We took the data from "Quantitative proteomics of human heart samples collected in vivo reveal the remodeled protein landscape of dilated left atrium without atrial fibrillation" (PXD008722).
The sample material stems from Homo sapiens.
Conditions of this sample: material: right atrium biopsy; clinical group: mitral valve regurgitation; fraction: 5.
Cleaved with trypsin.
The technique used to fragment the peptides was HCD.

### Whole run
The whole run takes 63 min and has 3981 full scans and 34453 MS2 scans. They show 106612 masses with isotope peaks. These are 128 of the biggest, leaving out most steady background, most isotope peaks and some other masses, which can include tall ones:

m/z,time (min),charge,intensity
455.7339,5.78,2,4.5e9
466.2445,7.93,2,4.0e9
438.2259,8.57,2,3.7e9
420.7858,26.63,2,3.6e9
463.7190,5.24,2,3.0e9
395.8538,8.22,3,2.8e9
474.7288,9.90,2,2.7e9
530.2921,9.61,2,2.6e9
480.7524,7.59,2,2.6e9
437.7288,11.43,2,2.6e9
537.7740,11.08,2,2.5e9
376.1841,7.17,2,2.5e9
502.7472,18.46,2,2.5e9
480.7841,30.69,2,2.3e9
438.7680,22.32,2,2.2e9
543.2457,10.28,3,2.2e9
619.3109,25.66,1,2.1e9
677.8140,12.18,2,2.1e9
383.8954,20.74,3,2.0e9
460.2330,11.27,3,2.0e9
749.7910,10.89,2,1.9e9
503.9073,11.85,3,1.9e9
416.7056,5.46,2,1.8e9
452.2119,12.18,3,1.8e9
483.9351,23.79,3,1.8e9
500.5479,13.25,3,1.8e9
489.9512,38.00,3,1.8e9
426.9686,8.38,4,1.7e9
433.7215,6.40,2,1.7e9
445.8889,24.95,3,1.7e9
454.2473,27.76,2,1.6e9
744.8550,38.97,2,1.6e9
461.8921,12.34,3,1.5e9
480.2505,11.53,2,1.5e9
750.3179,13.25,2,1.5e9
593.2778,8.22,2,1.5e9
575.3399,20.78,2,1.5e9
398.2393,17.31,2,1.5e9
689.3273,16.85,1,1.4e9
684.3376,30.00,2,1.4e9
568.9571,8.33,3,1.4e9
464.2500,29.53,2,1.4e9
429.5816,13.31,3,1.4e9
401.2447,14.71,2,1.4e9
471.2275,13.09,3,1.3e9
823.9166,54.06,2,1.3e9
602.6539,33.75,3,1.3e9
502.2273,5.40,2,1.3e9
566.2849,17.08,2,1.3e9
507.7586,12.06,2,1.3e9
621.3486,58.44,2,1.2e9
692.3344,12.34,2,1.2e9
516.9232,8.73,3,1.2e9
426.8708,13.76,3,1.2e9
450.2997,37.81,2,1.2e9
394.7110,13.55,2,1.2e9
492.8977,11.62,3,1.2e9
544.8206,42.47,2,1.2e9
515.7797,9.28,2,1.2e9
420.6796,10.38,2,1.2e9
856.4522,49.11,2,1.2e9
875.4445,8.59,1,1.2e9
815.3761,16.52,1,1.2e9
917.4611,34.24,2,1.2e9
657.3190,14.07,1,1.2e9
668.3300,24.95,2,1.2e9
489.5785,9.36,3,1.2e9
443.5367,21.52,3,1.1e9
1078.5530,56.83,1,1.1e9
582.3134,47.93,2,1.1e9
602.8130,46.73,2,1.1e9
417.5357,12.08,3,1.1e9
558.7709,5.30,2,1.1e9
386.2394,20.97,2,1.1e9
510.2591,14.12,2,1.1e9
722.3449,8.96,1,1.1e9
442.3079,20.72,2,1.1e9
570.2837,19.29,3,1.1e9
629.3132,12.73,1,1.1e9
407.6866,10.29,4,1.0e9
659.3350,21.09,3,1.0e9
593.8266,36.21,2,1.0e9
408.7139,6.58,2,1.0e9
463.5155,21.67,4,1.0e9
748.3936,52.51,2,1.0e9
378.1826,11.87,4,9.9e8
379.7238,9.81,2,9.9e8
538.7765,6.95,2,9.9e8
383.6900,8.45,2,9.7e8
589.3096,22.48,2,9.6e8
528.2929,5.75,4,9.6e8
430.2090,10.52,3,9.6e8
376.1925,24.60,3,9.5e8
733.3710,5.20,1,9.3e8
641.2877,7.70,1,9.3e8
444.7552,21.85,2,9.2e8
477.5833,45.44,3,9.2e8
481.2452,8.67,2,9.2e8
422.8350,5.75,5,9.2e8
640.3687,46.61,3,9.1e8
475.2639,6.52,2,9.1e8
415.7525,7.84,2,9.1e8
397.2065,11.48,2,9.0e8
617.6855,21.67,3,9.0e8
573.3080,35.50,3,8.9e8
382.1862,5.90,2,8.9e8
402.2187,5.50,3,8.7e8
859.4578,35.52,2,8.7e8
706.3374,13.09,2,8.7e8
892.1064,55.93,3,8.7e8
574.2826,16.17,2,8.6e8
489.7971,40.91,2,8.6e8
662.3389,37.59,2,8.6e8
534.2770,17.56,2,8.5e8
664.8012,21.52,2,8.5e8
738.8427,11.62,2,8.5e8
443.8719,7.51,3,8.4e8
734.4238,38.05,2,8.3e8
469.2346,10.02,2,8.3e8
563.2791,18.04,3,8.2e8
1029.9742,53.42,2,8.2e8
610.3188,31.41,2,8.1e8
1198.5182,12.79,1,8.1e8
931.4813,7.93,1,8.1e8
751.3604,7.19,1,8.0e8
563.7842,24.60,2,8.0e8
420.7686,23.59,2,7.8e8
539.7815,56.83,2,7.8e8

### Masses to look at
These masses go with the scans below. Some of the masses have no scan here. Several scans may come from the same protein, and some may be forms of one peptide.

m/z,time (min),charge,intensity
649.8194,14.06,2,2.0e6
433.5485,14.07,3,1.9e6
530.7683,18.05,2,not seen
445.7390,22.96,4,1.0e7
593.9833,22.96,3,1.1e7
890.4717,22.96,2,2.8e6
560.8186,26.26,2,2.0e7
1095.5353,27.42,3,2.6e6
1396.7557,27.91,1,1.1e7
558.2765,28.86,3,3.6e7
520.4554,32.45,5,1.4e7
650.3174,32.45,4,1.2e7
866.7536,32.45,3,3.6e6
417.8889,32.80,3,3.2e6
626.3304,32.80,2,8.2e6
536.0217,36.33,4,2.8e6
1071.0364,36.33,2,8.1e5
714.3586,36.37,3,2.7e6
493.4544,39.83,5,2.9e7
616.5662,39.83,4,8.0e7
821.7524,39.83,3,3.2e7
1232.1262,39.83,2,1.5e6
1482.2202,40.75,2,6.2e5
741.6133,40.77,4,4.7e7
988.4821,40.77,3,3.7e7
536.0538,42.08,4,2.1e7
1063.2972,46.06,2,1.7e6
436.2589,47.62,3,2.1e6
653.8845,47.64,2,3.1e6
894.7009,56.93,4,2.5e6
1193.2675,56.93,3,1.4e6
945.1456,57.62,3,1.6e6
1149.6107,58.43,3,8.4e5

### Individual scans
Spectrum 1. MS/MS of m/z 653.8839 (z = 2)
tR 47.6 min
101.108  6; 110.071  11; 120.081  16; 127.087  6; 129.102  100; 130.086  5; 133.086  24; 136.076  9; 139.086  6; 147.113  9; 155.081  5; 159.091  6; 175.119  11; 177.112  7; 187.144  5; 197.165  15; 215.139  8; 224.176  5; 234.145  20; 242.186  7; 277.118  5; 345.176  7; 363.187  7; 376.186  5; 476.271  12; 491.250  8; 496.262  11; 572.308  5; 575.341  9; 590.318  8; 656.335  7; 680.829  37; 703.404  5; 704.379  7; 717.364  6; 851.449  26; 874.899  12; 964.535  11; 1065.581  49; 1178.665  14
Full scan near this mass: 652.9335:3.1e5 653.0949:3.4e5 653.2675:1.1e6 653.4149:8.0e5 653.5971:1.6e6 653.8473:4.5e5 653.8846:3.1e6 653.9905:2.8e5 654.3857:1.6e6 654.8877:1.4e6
Fragment assignments:
147.113	y1
234.145	y2
363.187	y3
476.271	y4
575.341	y5
704.379	y6
851.449	y7
964.535	y8
1065.581	y9
1178.665	y10
242.186	b2
129.102	y1-18
130.086	y1-17
345.176	y3-18
224.176	b2-18
101.108	a1
187.144	int(IT-28)
215.139	int(IT)
277.118	int(FE)
376.186	int(FEV)
491.250	int(TIFE)
120.081	imm(F)
Putative peptide: KITIFEVLESK (99%)

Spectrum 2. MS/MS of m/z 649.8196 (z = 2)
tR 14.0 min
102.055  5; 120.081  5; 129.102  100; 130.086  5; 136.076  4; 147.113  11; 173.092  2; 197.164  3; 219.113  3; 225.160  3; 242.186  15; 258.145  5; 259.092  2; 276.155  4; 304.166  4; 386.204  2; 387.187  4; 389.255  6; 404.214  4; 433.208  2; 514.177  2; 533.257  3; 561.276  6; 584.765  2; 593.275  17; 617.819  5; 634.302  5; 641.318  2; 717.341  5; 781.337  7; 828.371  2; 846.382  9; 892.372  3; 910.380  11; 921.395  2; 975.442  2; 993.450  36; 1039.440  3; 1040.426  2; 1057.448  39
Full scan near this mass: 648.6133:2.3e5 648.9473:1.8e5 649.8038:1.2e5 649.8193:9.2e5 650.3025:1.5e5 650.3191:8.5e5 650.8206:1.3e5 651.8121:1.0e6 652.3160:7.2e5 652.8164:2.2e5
Fragment assignments:
147.113	y1
276.155	y2
404.214	y3
533.257	y4
634.302	y5
781.337	y6
910.380	y7
1057.448	y8
593.275	y9^2+
242.186	b2
389.255	b3
129.102	y1-18
130.086	y1-17
258.145	y2-18
386.204	y3-18
387.187	y3-17
717.341	y6-64
846.382	y7-64
892.372	y7-18
993.450	y8-64
1039.440	y8-18
1040.426	y8-17
561.276	y9-64^2+
584.765	y9-17^2+
225.160	b2-17
617.819	parent-64^2+
102.055	imm(E)
120.081	imm(F)
Putative peptide: LKFEM[Oxidation]TEQEK (99%)

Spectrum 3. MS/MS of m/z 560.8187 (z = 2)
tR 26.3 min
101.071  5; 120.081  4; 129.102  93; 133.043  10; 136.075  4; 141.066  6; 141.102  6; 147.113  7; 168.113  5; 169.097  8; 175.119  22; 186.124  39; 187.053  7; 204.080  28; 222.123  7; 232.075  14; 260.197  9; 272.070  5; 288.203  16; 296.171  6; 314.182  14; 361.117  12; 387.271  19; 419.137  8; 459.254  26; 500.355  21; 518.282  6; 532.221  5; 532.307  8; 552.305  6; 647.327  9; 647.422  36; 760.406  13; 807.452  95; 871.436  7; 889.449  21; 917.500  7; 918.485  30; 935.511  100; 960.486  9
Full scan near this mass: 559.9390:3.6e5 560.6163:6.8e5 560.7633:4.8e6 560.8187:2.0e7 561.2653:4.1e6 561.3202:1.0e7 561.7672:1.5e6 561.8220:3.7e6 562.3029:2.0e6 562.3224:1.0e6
Fragment assignments:
175.119	y1
288.203	y2
387.271	y3
500.355	y4
647.422	y5
807.452	y6
935.511	y7
532.307	y8^2+
186.124	b2
314.182	b3
918.485	y7-17
168.113	b2-18
169.097	b2-17
296.171	b3-18
552.305	parent-17^2+
101.071	imm(Q)
120.081	imm(F)
133.043	imm(C(cam))
Putative peptide: GKQC[Carbamidomethyl]FLVLR (99%)
Probable co-eluting peptide: C[Carbamidomethyl]AELEEELK [z=2] - y1 147.113, b2 232.075, y2 260.197, b3 361.117, y4 518.282, y5 647.327, y6 760.406, y7 889.449, y8 960.486

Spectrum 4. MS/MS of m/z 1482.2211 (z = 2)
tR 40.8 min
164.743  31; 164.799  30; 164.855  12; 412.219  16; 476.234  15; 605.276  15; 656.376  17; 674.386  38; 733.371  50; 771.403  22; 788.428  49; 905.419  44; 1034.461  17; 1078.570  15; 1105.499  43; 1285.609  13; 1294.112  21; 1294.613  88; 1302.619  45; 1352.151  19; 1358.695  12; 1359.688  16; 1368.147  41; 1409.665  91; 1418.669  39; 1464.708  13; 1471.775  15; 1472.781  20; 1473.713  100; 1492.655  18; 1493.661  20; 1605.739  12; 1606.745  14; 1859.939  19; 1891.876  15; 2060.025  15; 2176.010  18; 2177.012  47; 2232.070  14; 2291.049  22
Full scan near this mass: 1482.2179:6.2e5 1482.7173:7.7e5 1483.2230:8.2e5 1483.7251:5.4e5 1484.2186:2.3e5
Fragment assignments:
476.234	y4
605.276	y5
733.371	y6
905.419	y8
1034.461	y9
1105.499	y10
1492.655	y13
1605.739	y14
2176.010	y20
1294.112	y24^2+
674.386	b6
788.428	b7
1358.695	b13
1471.775	b14
1285.609	y24-17^2+
1409.665	y26-17^2+
656.376	b6-18
771.403	b7-17
1473.713	parent-17^2+
412.219	int(PTVN)
1359.688	b13 M+1
1472.781	b14 M+1
1493.661	y13 M+1
1606.745	y14 M+1
Putative peptide: KTFPTVNPSTGEVIC[Carbamidomethyl]QVAEGDKEDVDK (90%)

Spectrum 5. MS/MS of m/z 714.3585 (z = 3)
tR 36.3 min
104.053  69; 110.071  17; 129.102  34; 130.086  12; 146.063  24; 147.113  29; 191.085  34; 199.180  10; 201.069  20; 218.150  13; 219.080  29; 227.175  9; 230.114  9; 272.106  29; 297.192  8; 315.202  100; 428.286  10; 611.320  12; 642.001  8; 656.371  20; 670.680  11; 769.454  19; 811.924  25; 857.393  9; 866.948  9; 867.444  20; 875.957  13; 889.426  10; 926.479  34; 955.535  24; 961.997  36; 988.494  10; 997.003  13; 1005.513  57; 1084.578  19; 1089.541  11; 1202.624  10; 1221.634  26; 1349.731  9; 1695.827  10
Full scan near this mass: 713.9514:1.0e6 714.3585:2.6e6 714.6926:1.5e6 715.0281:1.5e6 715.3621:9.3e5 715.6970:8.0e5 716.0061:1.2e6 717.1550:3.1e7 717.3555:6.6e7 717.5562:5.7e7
Fragment assignments:
147.113	y1
218.150	y2
315.202	y3
428.286	y4
656.371	y6
769.454	y7
955.535	y8
1084.578	y9
1221.634	y10
611.320	y10^2+
1349.731	y11
811.924	y13^2+
875.957	y14^2+
926.479	y15^2+
961.997	y16^2+
1005.513	y17^2+
670.680	y17^3+
219.080	b2
857.393	b14^2+
129.102	y1-18
130.086	y1-17
297.192	y3-18
866.948	y14-18^2+
867.444	y14-17^2+
997.003	y17-17^2+
201.069	b2-18
272.106	b3-18
191.085	a2
230.114	int(TQ)
104.053	imm(M)
110.071	imm(H)
Putative peptide: MSATQC[Carbamidomethyl]LKHEWLNNLPAK (99%)

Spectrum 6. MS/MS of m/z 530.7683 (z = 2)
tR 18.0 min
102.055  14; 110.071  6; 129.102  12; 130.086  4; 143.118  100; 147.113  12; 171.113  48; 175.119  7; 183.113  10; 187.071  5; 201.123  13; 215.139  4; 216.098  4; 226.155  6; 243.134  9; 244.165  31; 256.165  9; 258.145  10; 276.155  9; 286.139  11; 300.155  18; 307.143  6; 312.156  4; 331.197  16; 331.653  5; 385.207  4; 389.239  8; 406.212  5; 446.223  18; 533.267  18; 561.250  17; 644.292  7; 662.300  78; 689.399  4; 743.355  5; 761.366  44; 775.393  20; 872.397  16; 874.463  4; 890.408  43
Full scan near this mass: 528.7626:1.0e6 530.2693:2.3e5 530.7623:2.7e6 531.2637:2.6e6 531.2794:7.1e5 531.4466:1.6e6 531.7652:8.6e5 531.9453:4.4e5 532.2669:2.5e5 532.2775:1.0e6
Fragment assignments:
175.119	y1
533.267	y5
775.393	y7
874.463	y8
187.071	b2
286.139	b3
258.145	a3
300.155	int(LEG)
102.055	imm(E)
Putative peptide: ADVLEGTAER (99%)

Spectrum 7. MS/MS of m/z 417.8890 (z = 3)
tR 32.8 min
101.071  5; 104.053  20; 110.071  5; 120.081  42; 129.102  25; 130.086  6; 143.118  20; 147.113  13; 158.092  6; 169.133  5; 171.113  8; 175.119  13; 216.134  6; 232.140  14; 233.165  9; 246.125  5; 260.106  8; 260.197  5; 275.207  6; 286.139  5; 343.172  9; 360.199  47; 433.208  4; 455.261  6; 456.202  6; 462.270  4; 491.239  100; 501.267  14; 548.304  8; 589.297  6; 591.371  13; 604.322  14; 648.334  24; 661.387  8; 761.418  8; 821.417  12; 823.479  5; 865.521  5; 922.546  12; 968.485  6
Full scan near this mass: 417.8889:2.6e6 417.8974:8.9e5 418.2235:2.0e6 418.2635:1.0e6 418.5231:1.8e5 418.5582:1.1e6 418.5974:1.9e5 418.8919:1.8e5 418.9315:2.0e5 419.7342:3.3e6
Fragment assignments:
175.119	y1
232.140	y2
360.199	y3
491.239	y4
246.125	y4^2+
604.322	y5
216.134	b2
501.267	b5
648.334	b6
761.418	b7
158.092	y1-17
343.172	y3-17
143.118	int(VA-28)
171.113	int(VA)
260.106	int(MQ)
286.139	int(VAD)
433.208	int(VADF)
101.071	imm(Q)
104.053	imm(M)
120.081	imm(F)
Putative peptide: SKVADFLMQGR (98%)

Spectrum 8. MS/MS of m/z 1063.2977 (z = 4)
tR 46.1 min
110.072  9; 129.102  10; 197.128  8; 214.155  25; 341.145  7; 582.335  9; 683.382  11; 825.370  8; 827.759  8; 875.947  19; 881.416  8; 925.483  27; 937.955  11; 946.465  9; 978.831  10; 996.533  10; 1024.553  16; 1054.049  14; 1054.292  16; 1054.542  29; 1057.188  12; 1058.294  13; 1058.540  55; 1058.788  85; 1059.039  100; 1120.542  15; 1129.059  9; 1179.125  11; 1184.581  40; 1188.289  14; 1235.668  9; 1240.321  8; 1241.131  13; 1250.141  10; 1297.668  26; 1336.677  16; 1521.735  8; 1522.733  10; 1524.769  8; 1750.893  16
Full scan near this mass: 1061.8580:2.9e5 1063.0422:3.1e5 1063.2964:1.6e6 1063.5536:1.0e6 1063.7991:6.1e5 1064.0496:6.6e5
Fragment assignments:
582.335	y5
683.382	y6
925.483	y8
1024.553	y9
1184.581	y10
1297.668	y11
1750.893	y15
875.947	y15^2+
996.533	y17^2+
1054.049	y18^2+
1179.125	y20^2+
1235.668	y21^2+
946.465	b15^2+
1129.059	b18^2+
129.102	y1-18
881.416	b14-17^2+
937.955	b15-17^2+
1120.542	b18-17^2+
1241.131	b20-17^2+
214.155	a2
1058.294	parent-18^4+
1058.540	parent-17^4+
341.145	int(PEN)
110.072	imm(H)
1054.542	y18^2+ M+1
1058.788	parent-17^4+ M+1
1059.039	parent-17^4+ M+2
Putative peptide: QIC[Carbamidomethyl]EGVHYLHQHYILHLDLKPENILC[Carbamidomethyl]VNQTGHQIK picked at isotope +2 (90%)

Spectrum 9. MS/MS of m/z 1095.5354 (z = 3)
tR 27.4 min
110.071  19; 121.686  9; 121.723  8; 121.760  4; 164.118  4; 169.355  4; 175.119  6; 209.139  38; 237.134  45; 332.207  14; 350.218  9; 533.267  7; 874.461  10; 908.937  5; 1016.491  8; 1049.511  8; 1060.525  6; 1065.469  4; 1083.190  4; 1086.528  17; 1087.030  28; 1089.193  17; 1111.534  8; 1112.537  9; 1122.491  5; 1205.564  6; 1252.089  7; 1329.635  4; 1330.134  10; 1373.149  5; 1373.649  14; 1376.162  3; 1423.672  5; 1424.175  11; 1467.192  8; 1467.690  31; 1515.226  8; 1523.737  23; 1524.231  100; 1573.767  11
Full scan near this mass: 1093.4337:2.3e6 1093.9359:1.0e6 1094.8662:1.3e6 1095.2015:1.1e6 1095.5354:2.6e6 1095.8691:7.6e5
Fragment assignments:
175.119	y1
533.267	y5
874.461	y8
1060.525	y10
1086.528	y20^2+
1329.635	y25^2+
1373.149	y26^2+
1423.672	y27^2+
1467.192	y28^2+
1523.737	y29^2+
237.134	b2
350.218	b3
1111.534	b11
1515.226	y29-17^2+
332.207	b3-18
209.139	a2
1089.193	parent-17^3+
110.071	imm(H)
1087.030	y20^2+ M+1
1112.537	b11 M+1
1330.134	y25^2+ M+1
1373.649	y26^2+ M+1
1424.175	y27^2+ M+1
1467.690	y28^2+ M+1
1524.231	y29^2+ M+1
Putative peptide: HVLSTSGVQSDAREPGEESQKADVLEGTAER picked at isotope +2 (85%); alternatively another sequence or form (15%)

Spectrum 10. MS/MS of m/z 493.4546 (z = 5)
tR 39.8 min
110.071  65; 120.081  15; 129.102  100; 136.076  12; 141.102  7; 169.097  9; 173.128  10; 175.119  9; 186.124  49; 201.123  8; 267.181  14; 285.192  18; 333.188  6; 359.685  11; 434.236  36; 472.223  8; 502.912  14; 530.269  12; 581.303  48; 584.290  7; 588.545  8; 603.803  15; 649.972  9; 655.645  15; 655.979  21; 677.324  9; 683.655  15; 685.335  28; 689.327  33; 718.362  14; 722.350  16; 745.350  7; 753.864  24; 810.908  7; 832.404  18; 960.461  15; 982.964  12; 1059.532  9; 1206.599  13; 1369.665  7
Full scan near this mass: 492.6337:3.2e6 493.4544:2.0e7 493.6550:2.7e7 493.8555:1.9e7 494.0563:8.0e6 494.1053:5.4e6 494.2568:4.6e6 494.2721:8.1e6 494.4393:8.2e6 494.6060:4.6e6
Fragment assignments:
175.119	y1
333.188	y3
434.236	y4
581.303	y5
718.362	y6
359.685	y6^2+
832.404	y7
960.461	y8
1059.532	y9
530.269	y9^2+
1206.599	y10
603.803	y10^2+
1369.665	y11
685.335	y11^2+
753.864	y12^2+
502.912	y12^3+
982.964	y16^2+
655.645	y16^3+
689.327	y17^3+
722.350	y18^3+
472.223	y8-17^2+
745.350	y12-17^2+
141.102	b3-18^2+
173.128	int(VT-28)
186.124	int(GK)
201.123	int(VT)
285.192	int(GKV)
110.071	imm(H)
120.081	imm(F)
136.076	imm(Y)
655.979	y16^3+ M+1
Putative peptide: IGKVTSEELHYFVQNHFTSAR (99%)

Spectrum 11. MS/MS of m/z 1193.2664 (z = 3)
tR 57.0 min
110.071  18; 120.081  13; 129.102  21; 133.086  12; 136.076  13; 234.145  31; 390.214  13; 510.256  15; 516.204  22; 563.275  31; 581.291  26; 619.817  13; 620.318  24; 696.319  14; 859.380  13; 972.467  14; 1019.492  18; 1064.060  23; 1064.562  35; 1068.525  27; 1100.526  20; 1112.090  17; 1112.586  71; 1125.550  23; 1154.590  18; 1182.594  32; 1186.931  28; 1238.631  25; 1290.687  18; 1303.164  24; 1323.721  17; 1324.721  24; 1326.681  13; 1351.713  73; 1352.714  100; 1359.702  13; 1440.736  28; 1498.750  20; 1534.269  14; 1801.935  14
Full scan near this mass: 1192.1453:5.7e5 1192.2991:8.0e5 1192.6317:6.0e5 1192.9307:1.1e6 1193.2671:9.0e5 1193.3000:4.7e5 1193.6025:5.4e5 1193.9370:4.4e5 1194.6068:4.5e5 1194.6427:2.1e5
Fragment assignments:
234.145	y2
510.256	y4
581.291	y5
696.319	y6
859.380	y7
972.467	y8
1100.526	y9
1440.736	y12
516.204	b4
1068.525	b18^2+
1125.550	b19^2+
1238.631	b21^2+
129.102	y1-18
1186.931	parent-17^3+
110.071	imm(H)
120.081	imm(F)
136.076	imm(Y)
Putative peptide: DREDVKNEINIMNQLSHVNLIQLYDAFESK picked at isotope +2 (55%); alternatively DREDVKN[Deamidated]EINIMNQLSHVNLIQLYDAFESK picked at isotope +1 (15%); alternatively DREDVKNEIN[Deamidated]IMNQLSHVNLIQLYDAFESK picked at isotope +1 (10%); alternatively another sequence or form (20%)
The 1 Da shift has two readings: isotope or deamidation.

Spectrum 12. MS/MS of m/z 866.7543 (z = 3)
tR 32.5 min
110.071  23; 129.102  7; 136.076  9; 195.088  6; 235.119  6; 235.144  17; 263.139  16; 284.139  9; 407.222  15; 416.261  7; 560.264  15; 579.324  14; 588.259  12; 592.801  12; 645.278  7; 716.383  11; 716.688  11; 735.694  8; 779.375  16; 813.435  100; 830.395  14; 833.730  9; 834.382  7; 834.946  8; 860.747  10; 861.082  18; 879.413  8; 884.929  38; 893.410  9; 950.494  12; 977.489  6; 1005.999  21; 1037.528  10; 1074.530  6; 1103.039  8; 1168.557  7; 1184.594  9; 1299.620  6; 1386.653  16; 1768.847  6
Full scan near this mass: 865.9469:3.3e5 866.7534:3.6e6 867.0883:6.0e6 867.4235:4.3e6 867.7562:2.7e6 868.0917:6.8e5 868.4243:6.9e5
Fragment assignments:
416.261	y4
579.324	y5
716.383	y6
813.435	y7
407.222	y7^2+
950.494	y8
1037.528	y9
1184.594	y10
592.801	y10^2+
1386.653	y12
1768.847	y15
884.929	y15^2+
977.489	y17^2+
1005.999	y18^2+
1074.530	y19^2+
1103.039	y20^2+
735.694	y20^3+
1168.557	y21^2+
779.375	y21^3+
833.730	y22^3+
263.139	b2
588.259	b5
645.278	b6
830.395	b8
1299.620	b12
893.410	b16^2+
235.144	a2
560.264	a5
860.747	parent-18^3+
861.082	parent-17^3+
195.088	int(GH)
235.119	int(HP)
284.139	int(PW)
110.071	imm(H)
136.076	imm(Y)
Putative peptide: VYMGHGGKPWVSDFSHPHYLAGR (99%)

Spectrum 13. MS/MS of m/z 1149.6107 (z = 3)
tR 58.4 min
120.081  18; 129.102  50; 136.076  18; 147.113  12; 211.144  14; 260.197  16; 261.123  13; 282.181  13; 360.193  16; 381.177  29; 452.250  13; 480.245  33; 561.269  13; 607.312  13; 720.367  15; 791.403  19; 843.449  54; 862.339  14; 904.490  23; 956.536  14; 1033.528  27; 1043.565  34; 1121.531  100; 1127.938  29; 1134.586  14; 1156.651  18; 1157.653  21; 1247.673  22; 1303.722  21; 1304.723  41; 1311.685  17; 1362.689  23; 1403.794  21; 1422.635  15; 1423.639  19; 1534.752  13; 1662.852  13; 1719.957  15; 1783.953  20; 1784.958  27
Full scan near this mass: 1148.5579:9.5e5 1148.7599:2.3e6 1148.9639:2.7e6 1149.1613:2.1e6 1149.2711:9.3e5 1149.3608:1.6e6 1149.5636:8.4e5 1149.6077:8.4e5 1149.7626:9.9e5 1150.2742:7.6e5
Fragment assignments:
147.113	y1
260.197	y2
1311.685	y11
1783.953	y15
956.536	y16^2+
720.367	b6
791.403	b7
904.490	b8
1033.528	b9
1134.586	b10
1247.673	b11
1362.689	b12
129.102	y1-18
1719.957	y15-64
360.193	int(PYV)
136.076	imm(Y)
1784.958	y15 M+1
Putative peptide: DRTYLAALETLDNGKPYVISYLVDLDM[Oxidation]VLK picked at isotope +2 (75%); alternatively DRTYLAALETLDN[Deamidated]GKPYVISYLVDLDM[Oxidation]VLK picked at isotope +1 (10%)
The 1 Da shift has two readings: isotope or deamidation.

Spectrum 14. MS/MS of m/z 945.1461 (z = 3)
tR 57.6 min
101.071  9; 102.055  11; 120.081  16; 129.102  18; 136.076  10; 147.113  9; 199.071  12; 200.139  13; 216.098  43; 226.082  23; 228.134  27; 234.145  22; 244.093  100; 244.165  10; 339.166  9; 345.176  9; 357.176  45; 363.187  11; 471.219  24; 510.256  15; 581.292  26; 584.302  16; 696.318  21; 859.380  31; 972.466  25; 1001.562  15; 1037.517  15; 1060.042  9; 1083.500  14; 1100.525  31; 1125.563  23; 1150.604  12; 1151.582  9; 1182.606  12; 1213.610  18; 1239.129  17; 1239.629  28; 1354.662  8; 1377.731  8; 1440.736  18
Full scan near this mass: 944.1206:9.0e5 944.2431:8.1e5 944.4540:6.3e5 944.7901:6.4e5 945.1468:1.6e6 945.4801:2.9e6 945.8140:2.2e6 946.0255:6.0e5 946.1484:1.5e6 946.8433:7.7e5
Fragment assignments:
147.113	y1
234.145	y2
363.187	y3
510.256	y4
581.292	y5
696.318	y6
859.380	y7
972.466	y8
1100.525	y9
1213.610	y10
1440.736	y12
1060.042	y18^2+
1125.563	y19^2+
1239.129	y21^2+
244.093	b2
357.176	b3
471.219	b4
584.302	b5
129.102	y1-18
345.176	y3-18
1083.500	y9-17
226.082	b2-18
339.166	b3-18
216.098	a2
200.139	int(IN-28)
228.134	int(IN)
101.071	imm(Q)
102.055	imm(E)
120.081	imm(F)
136.076	imm(Y)
1239.629	y21^2+ M+1
Putative peptide: NEINIMNQLSHVNLIQLYDAFESK (99%)

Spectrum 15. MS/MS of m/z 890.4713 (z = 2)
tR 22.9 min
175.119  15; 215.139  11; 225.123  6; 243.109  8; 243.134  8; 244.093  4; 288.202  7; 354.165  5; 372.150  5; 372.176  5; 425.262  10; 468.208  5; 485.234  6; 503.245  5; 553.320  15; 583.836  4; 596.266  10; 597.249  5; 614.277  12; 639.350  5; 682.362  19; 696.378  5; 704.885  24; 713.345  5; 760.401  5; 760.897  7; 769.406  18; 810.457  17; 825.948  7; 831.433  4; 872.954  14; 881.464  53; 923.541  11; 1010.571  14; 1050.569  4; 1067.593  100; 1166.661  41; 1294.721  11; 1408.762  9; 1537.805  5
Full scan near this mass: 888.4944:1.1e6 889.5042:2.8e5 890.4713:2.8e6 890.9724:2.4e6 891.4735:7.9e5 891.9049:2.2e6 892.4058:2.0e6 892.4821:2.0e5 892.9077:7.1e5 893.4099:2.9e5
Fragment assignments:
175.119	y1
288.202	y2
425.262	y3
553.320	y4
682.362	y5
810.457	y6
923.541	y7
1010.571	y8
1067.593	y9
1166.661	y10
583.836	y10^2+
1294.721	y11
1408.762	y12
704.885	y12^2+
1537.805	y13
769.406	y13^2+
825.948	y14^2+
243.134	b2
372.176	b3
614.277	b5
713.345	b6
1050.569	y9-17
639.350	y11-17^2+
696.378	y12-17^2+
760.401	y13-18^2+
760.897	y13-17^2+
225.123	b2-18
354.165	b3-18
468.208	b4-18
596.266	b5-18
597.249	b5-17
215.139	a2
881.464	parent-18^2+
243.109	int(NQ)
244.093	int(EN)
372.150	int(ENQ)
485.234	int(LENQ)
Putative peptide: ELENQVGSLKEQHLR (99%)

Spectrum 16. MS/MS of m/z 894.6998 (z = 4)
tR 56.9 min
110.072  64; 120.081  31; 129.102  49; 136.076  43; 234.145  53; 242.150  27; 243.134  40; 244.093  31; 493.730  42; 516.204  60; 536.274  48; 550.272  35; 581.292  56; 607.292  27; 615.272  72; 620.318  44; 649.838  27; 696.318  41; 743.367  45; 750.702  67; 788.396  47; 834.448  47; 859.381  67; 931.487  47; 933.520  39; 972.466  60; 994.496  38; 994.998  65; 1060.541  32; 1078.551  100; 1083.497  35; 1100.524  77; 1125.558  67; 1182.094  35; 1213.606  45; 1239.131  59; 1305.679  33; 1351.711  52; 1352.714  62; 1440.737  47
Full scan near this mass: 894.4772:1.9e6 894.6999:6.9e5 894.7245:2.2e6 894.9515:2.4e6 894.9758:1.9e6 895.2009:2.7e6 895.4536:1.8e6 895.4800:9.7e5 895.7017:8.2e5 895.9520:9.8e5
Compared with scan 14, this peptide measures about 742.35 Da heavier. The peaks in common include that scan's y5, y6, y7, y8, y9, y10, y12 and y21^2+.
Fragment assignments:
234.145	y2
581.292	y5
696.318	y6
859.381	y7
972.466	y8
1100.524	y9
1213.606	y10
1440.737	y12
1239.131	y21^2+
516.204	b4
615.272	b5
743.367	b6
493.730	b8^2+
550.272	b9^2+
607.292	b10^2+
1125.558	b19^2+
750.702	b19^3+
1182.094	b20^2+
788.396	b20^3+
129.102	y1-18
1083.497	y9-17
242.150	int(QL)
243.134	int(EI)
244.093	int(NE)
110.072	imm(H)
120.081	imm(F)
136.076	imm(Y)
Putative peptide: DREDVKNEINIMNQLSHVNLIQLYDAFESK (99%)

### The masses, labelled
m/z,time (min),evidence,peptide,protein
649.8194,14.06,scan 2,LKFEM[Oxidation]TEQEK,SLMAP
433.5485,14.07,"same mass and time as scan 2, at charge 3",LKFEM[Oxidation]TEQEK,SLMAP
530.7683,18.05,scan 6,ADVLEGTAER,MYLK3
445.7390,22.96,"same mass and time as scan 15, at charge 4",ELENQVGSLKEQHLR,SLMAP
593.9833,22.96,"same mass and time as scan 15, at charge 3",ELENQVGSLKEQHLR,SLMAP
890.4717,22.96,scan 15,ELENQVGSLKEQHLR,SLMAP
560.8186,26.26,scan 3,GKQC[Carbamidomethyl]FLVLR,DARS1
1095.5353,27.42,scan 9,HVLSTSGVQSDAREPGEESQKADVLEGTAER picked at isotope +2,MYLK3
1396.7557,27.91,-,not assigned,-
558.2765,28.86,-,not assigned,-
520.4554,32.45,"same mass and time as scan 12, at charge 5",VYMGHGGKPWVSDFSHPHYLAGR,CNDP2
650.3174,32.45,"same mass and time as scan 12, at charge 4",VYMGHGGKPWVSDFSHPHYLAGR,CNDP2
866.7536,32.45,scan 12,VYMGHGGKPWVSDFSHPHYLAGR,CNDP2
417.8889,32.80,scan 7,SKVADFLMQGR,MYLK3
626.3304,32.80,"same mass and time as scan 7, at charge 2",SKVADFLMQGR,MYLK3
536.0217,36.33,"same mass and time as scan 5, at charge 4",MSATQC[Carbamidomethyl]LKHEWLNNLPAK,MYLK3
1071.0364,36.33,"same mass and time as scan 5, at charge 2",MSATQC[Carbamidomethyl]LKHEWLNNLPAK,MYLK3
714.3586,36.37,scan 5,MSATQC[Carbamidomethyl]LKHEWLNNLPAK,MYLK3
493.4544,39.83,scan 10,IGKVTSEELHYFVQNHFTSAR,UQCRC2
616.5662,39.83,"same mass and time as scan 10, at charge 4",IGKVTSEELHYFVQNHFTSAR,UQCRC2
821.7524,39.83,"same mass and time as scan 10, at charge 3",IGKVTSEELHYFVQNHFTSAR,UQCRC2
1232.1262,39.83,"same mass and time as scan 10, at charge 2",IGKVTSEELHYFVQNHFTSAR,UQCRC2
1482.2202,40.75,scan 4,KTFPTVNPSTGEVIC[Carbamidomethyl]QVAEGDKEDVDK,ALDH2
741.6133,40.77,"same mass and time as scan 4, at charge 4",KTFPTVNPSTGEVIC[Carbamidomethyl]QVAEGDKEDVDK,ALDH2
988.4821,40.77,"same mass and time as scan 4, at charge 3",KTFPTVNPSTGEVIC[Carbamidomethyl]QVAEGDKEDVDK,ALDH2
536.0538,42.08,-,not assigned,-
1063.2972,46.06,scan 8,QIC[Carbamidomethyl]EGVHYLHQHYILHLDLKPENILC[Carbamidomethyl]VNQTGHQIK picked at isotope +2,MYLK3
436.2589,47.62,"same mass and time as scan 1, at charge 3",KITIFEVLESK,BMP10
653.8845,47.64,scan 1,KITIFEVLESK,BMP10
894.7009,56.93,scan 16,DREDVKNEINIMNQLSHVNLIQLYDAFESK,MYLK3
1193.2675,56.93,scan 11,DREDVKNEINIMNQLSHVNLIQLYDAFESK picked at isotope +2 (uncertain),MYLK3
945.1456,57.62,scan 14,NEINIMNQLSHVNLIQLYDAFESK,MYLK3
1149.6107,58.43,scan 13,DRTYLAALETLDNGKPYVISYLVDLDM[Oxidation]VLK picked at isotope +2 (uncertain),ALDH2

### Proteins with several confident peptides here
- Scans 2 and 15: 2 peptides of Sarcolemmal membrane-associated protein (SLMAP, Q14BN4). These scans cover residues 717-731 and 766-775 of its 828 residues.
- Scans 4 and 13: 2 peptides of Aldehyde dehydrogenase, mitochondrial (ALDH2, P05091). These scans cover residues 52-78 and 115-144 of its 517 residues.
- Scans 5, 6, 7, 8, 9, 11, 14 and 16: 7 peptides of Myosin light chain kinase 3 (MYLK3, Q32MK0). These scans cover residues 135-145, 173-203, 553-582, 619-653 and 759-776 of its 819 residues.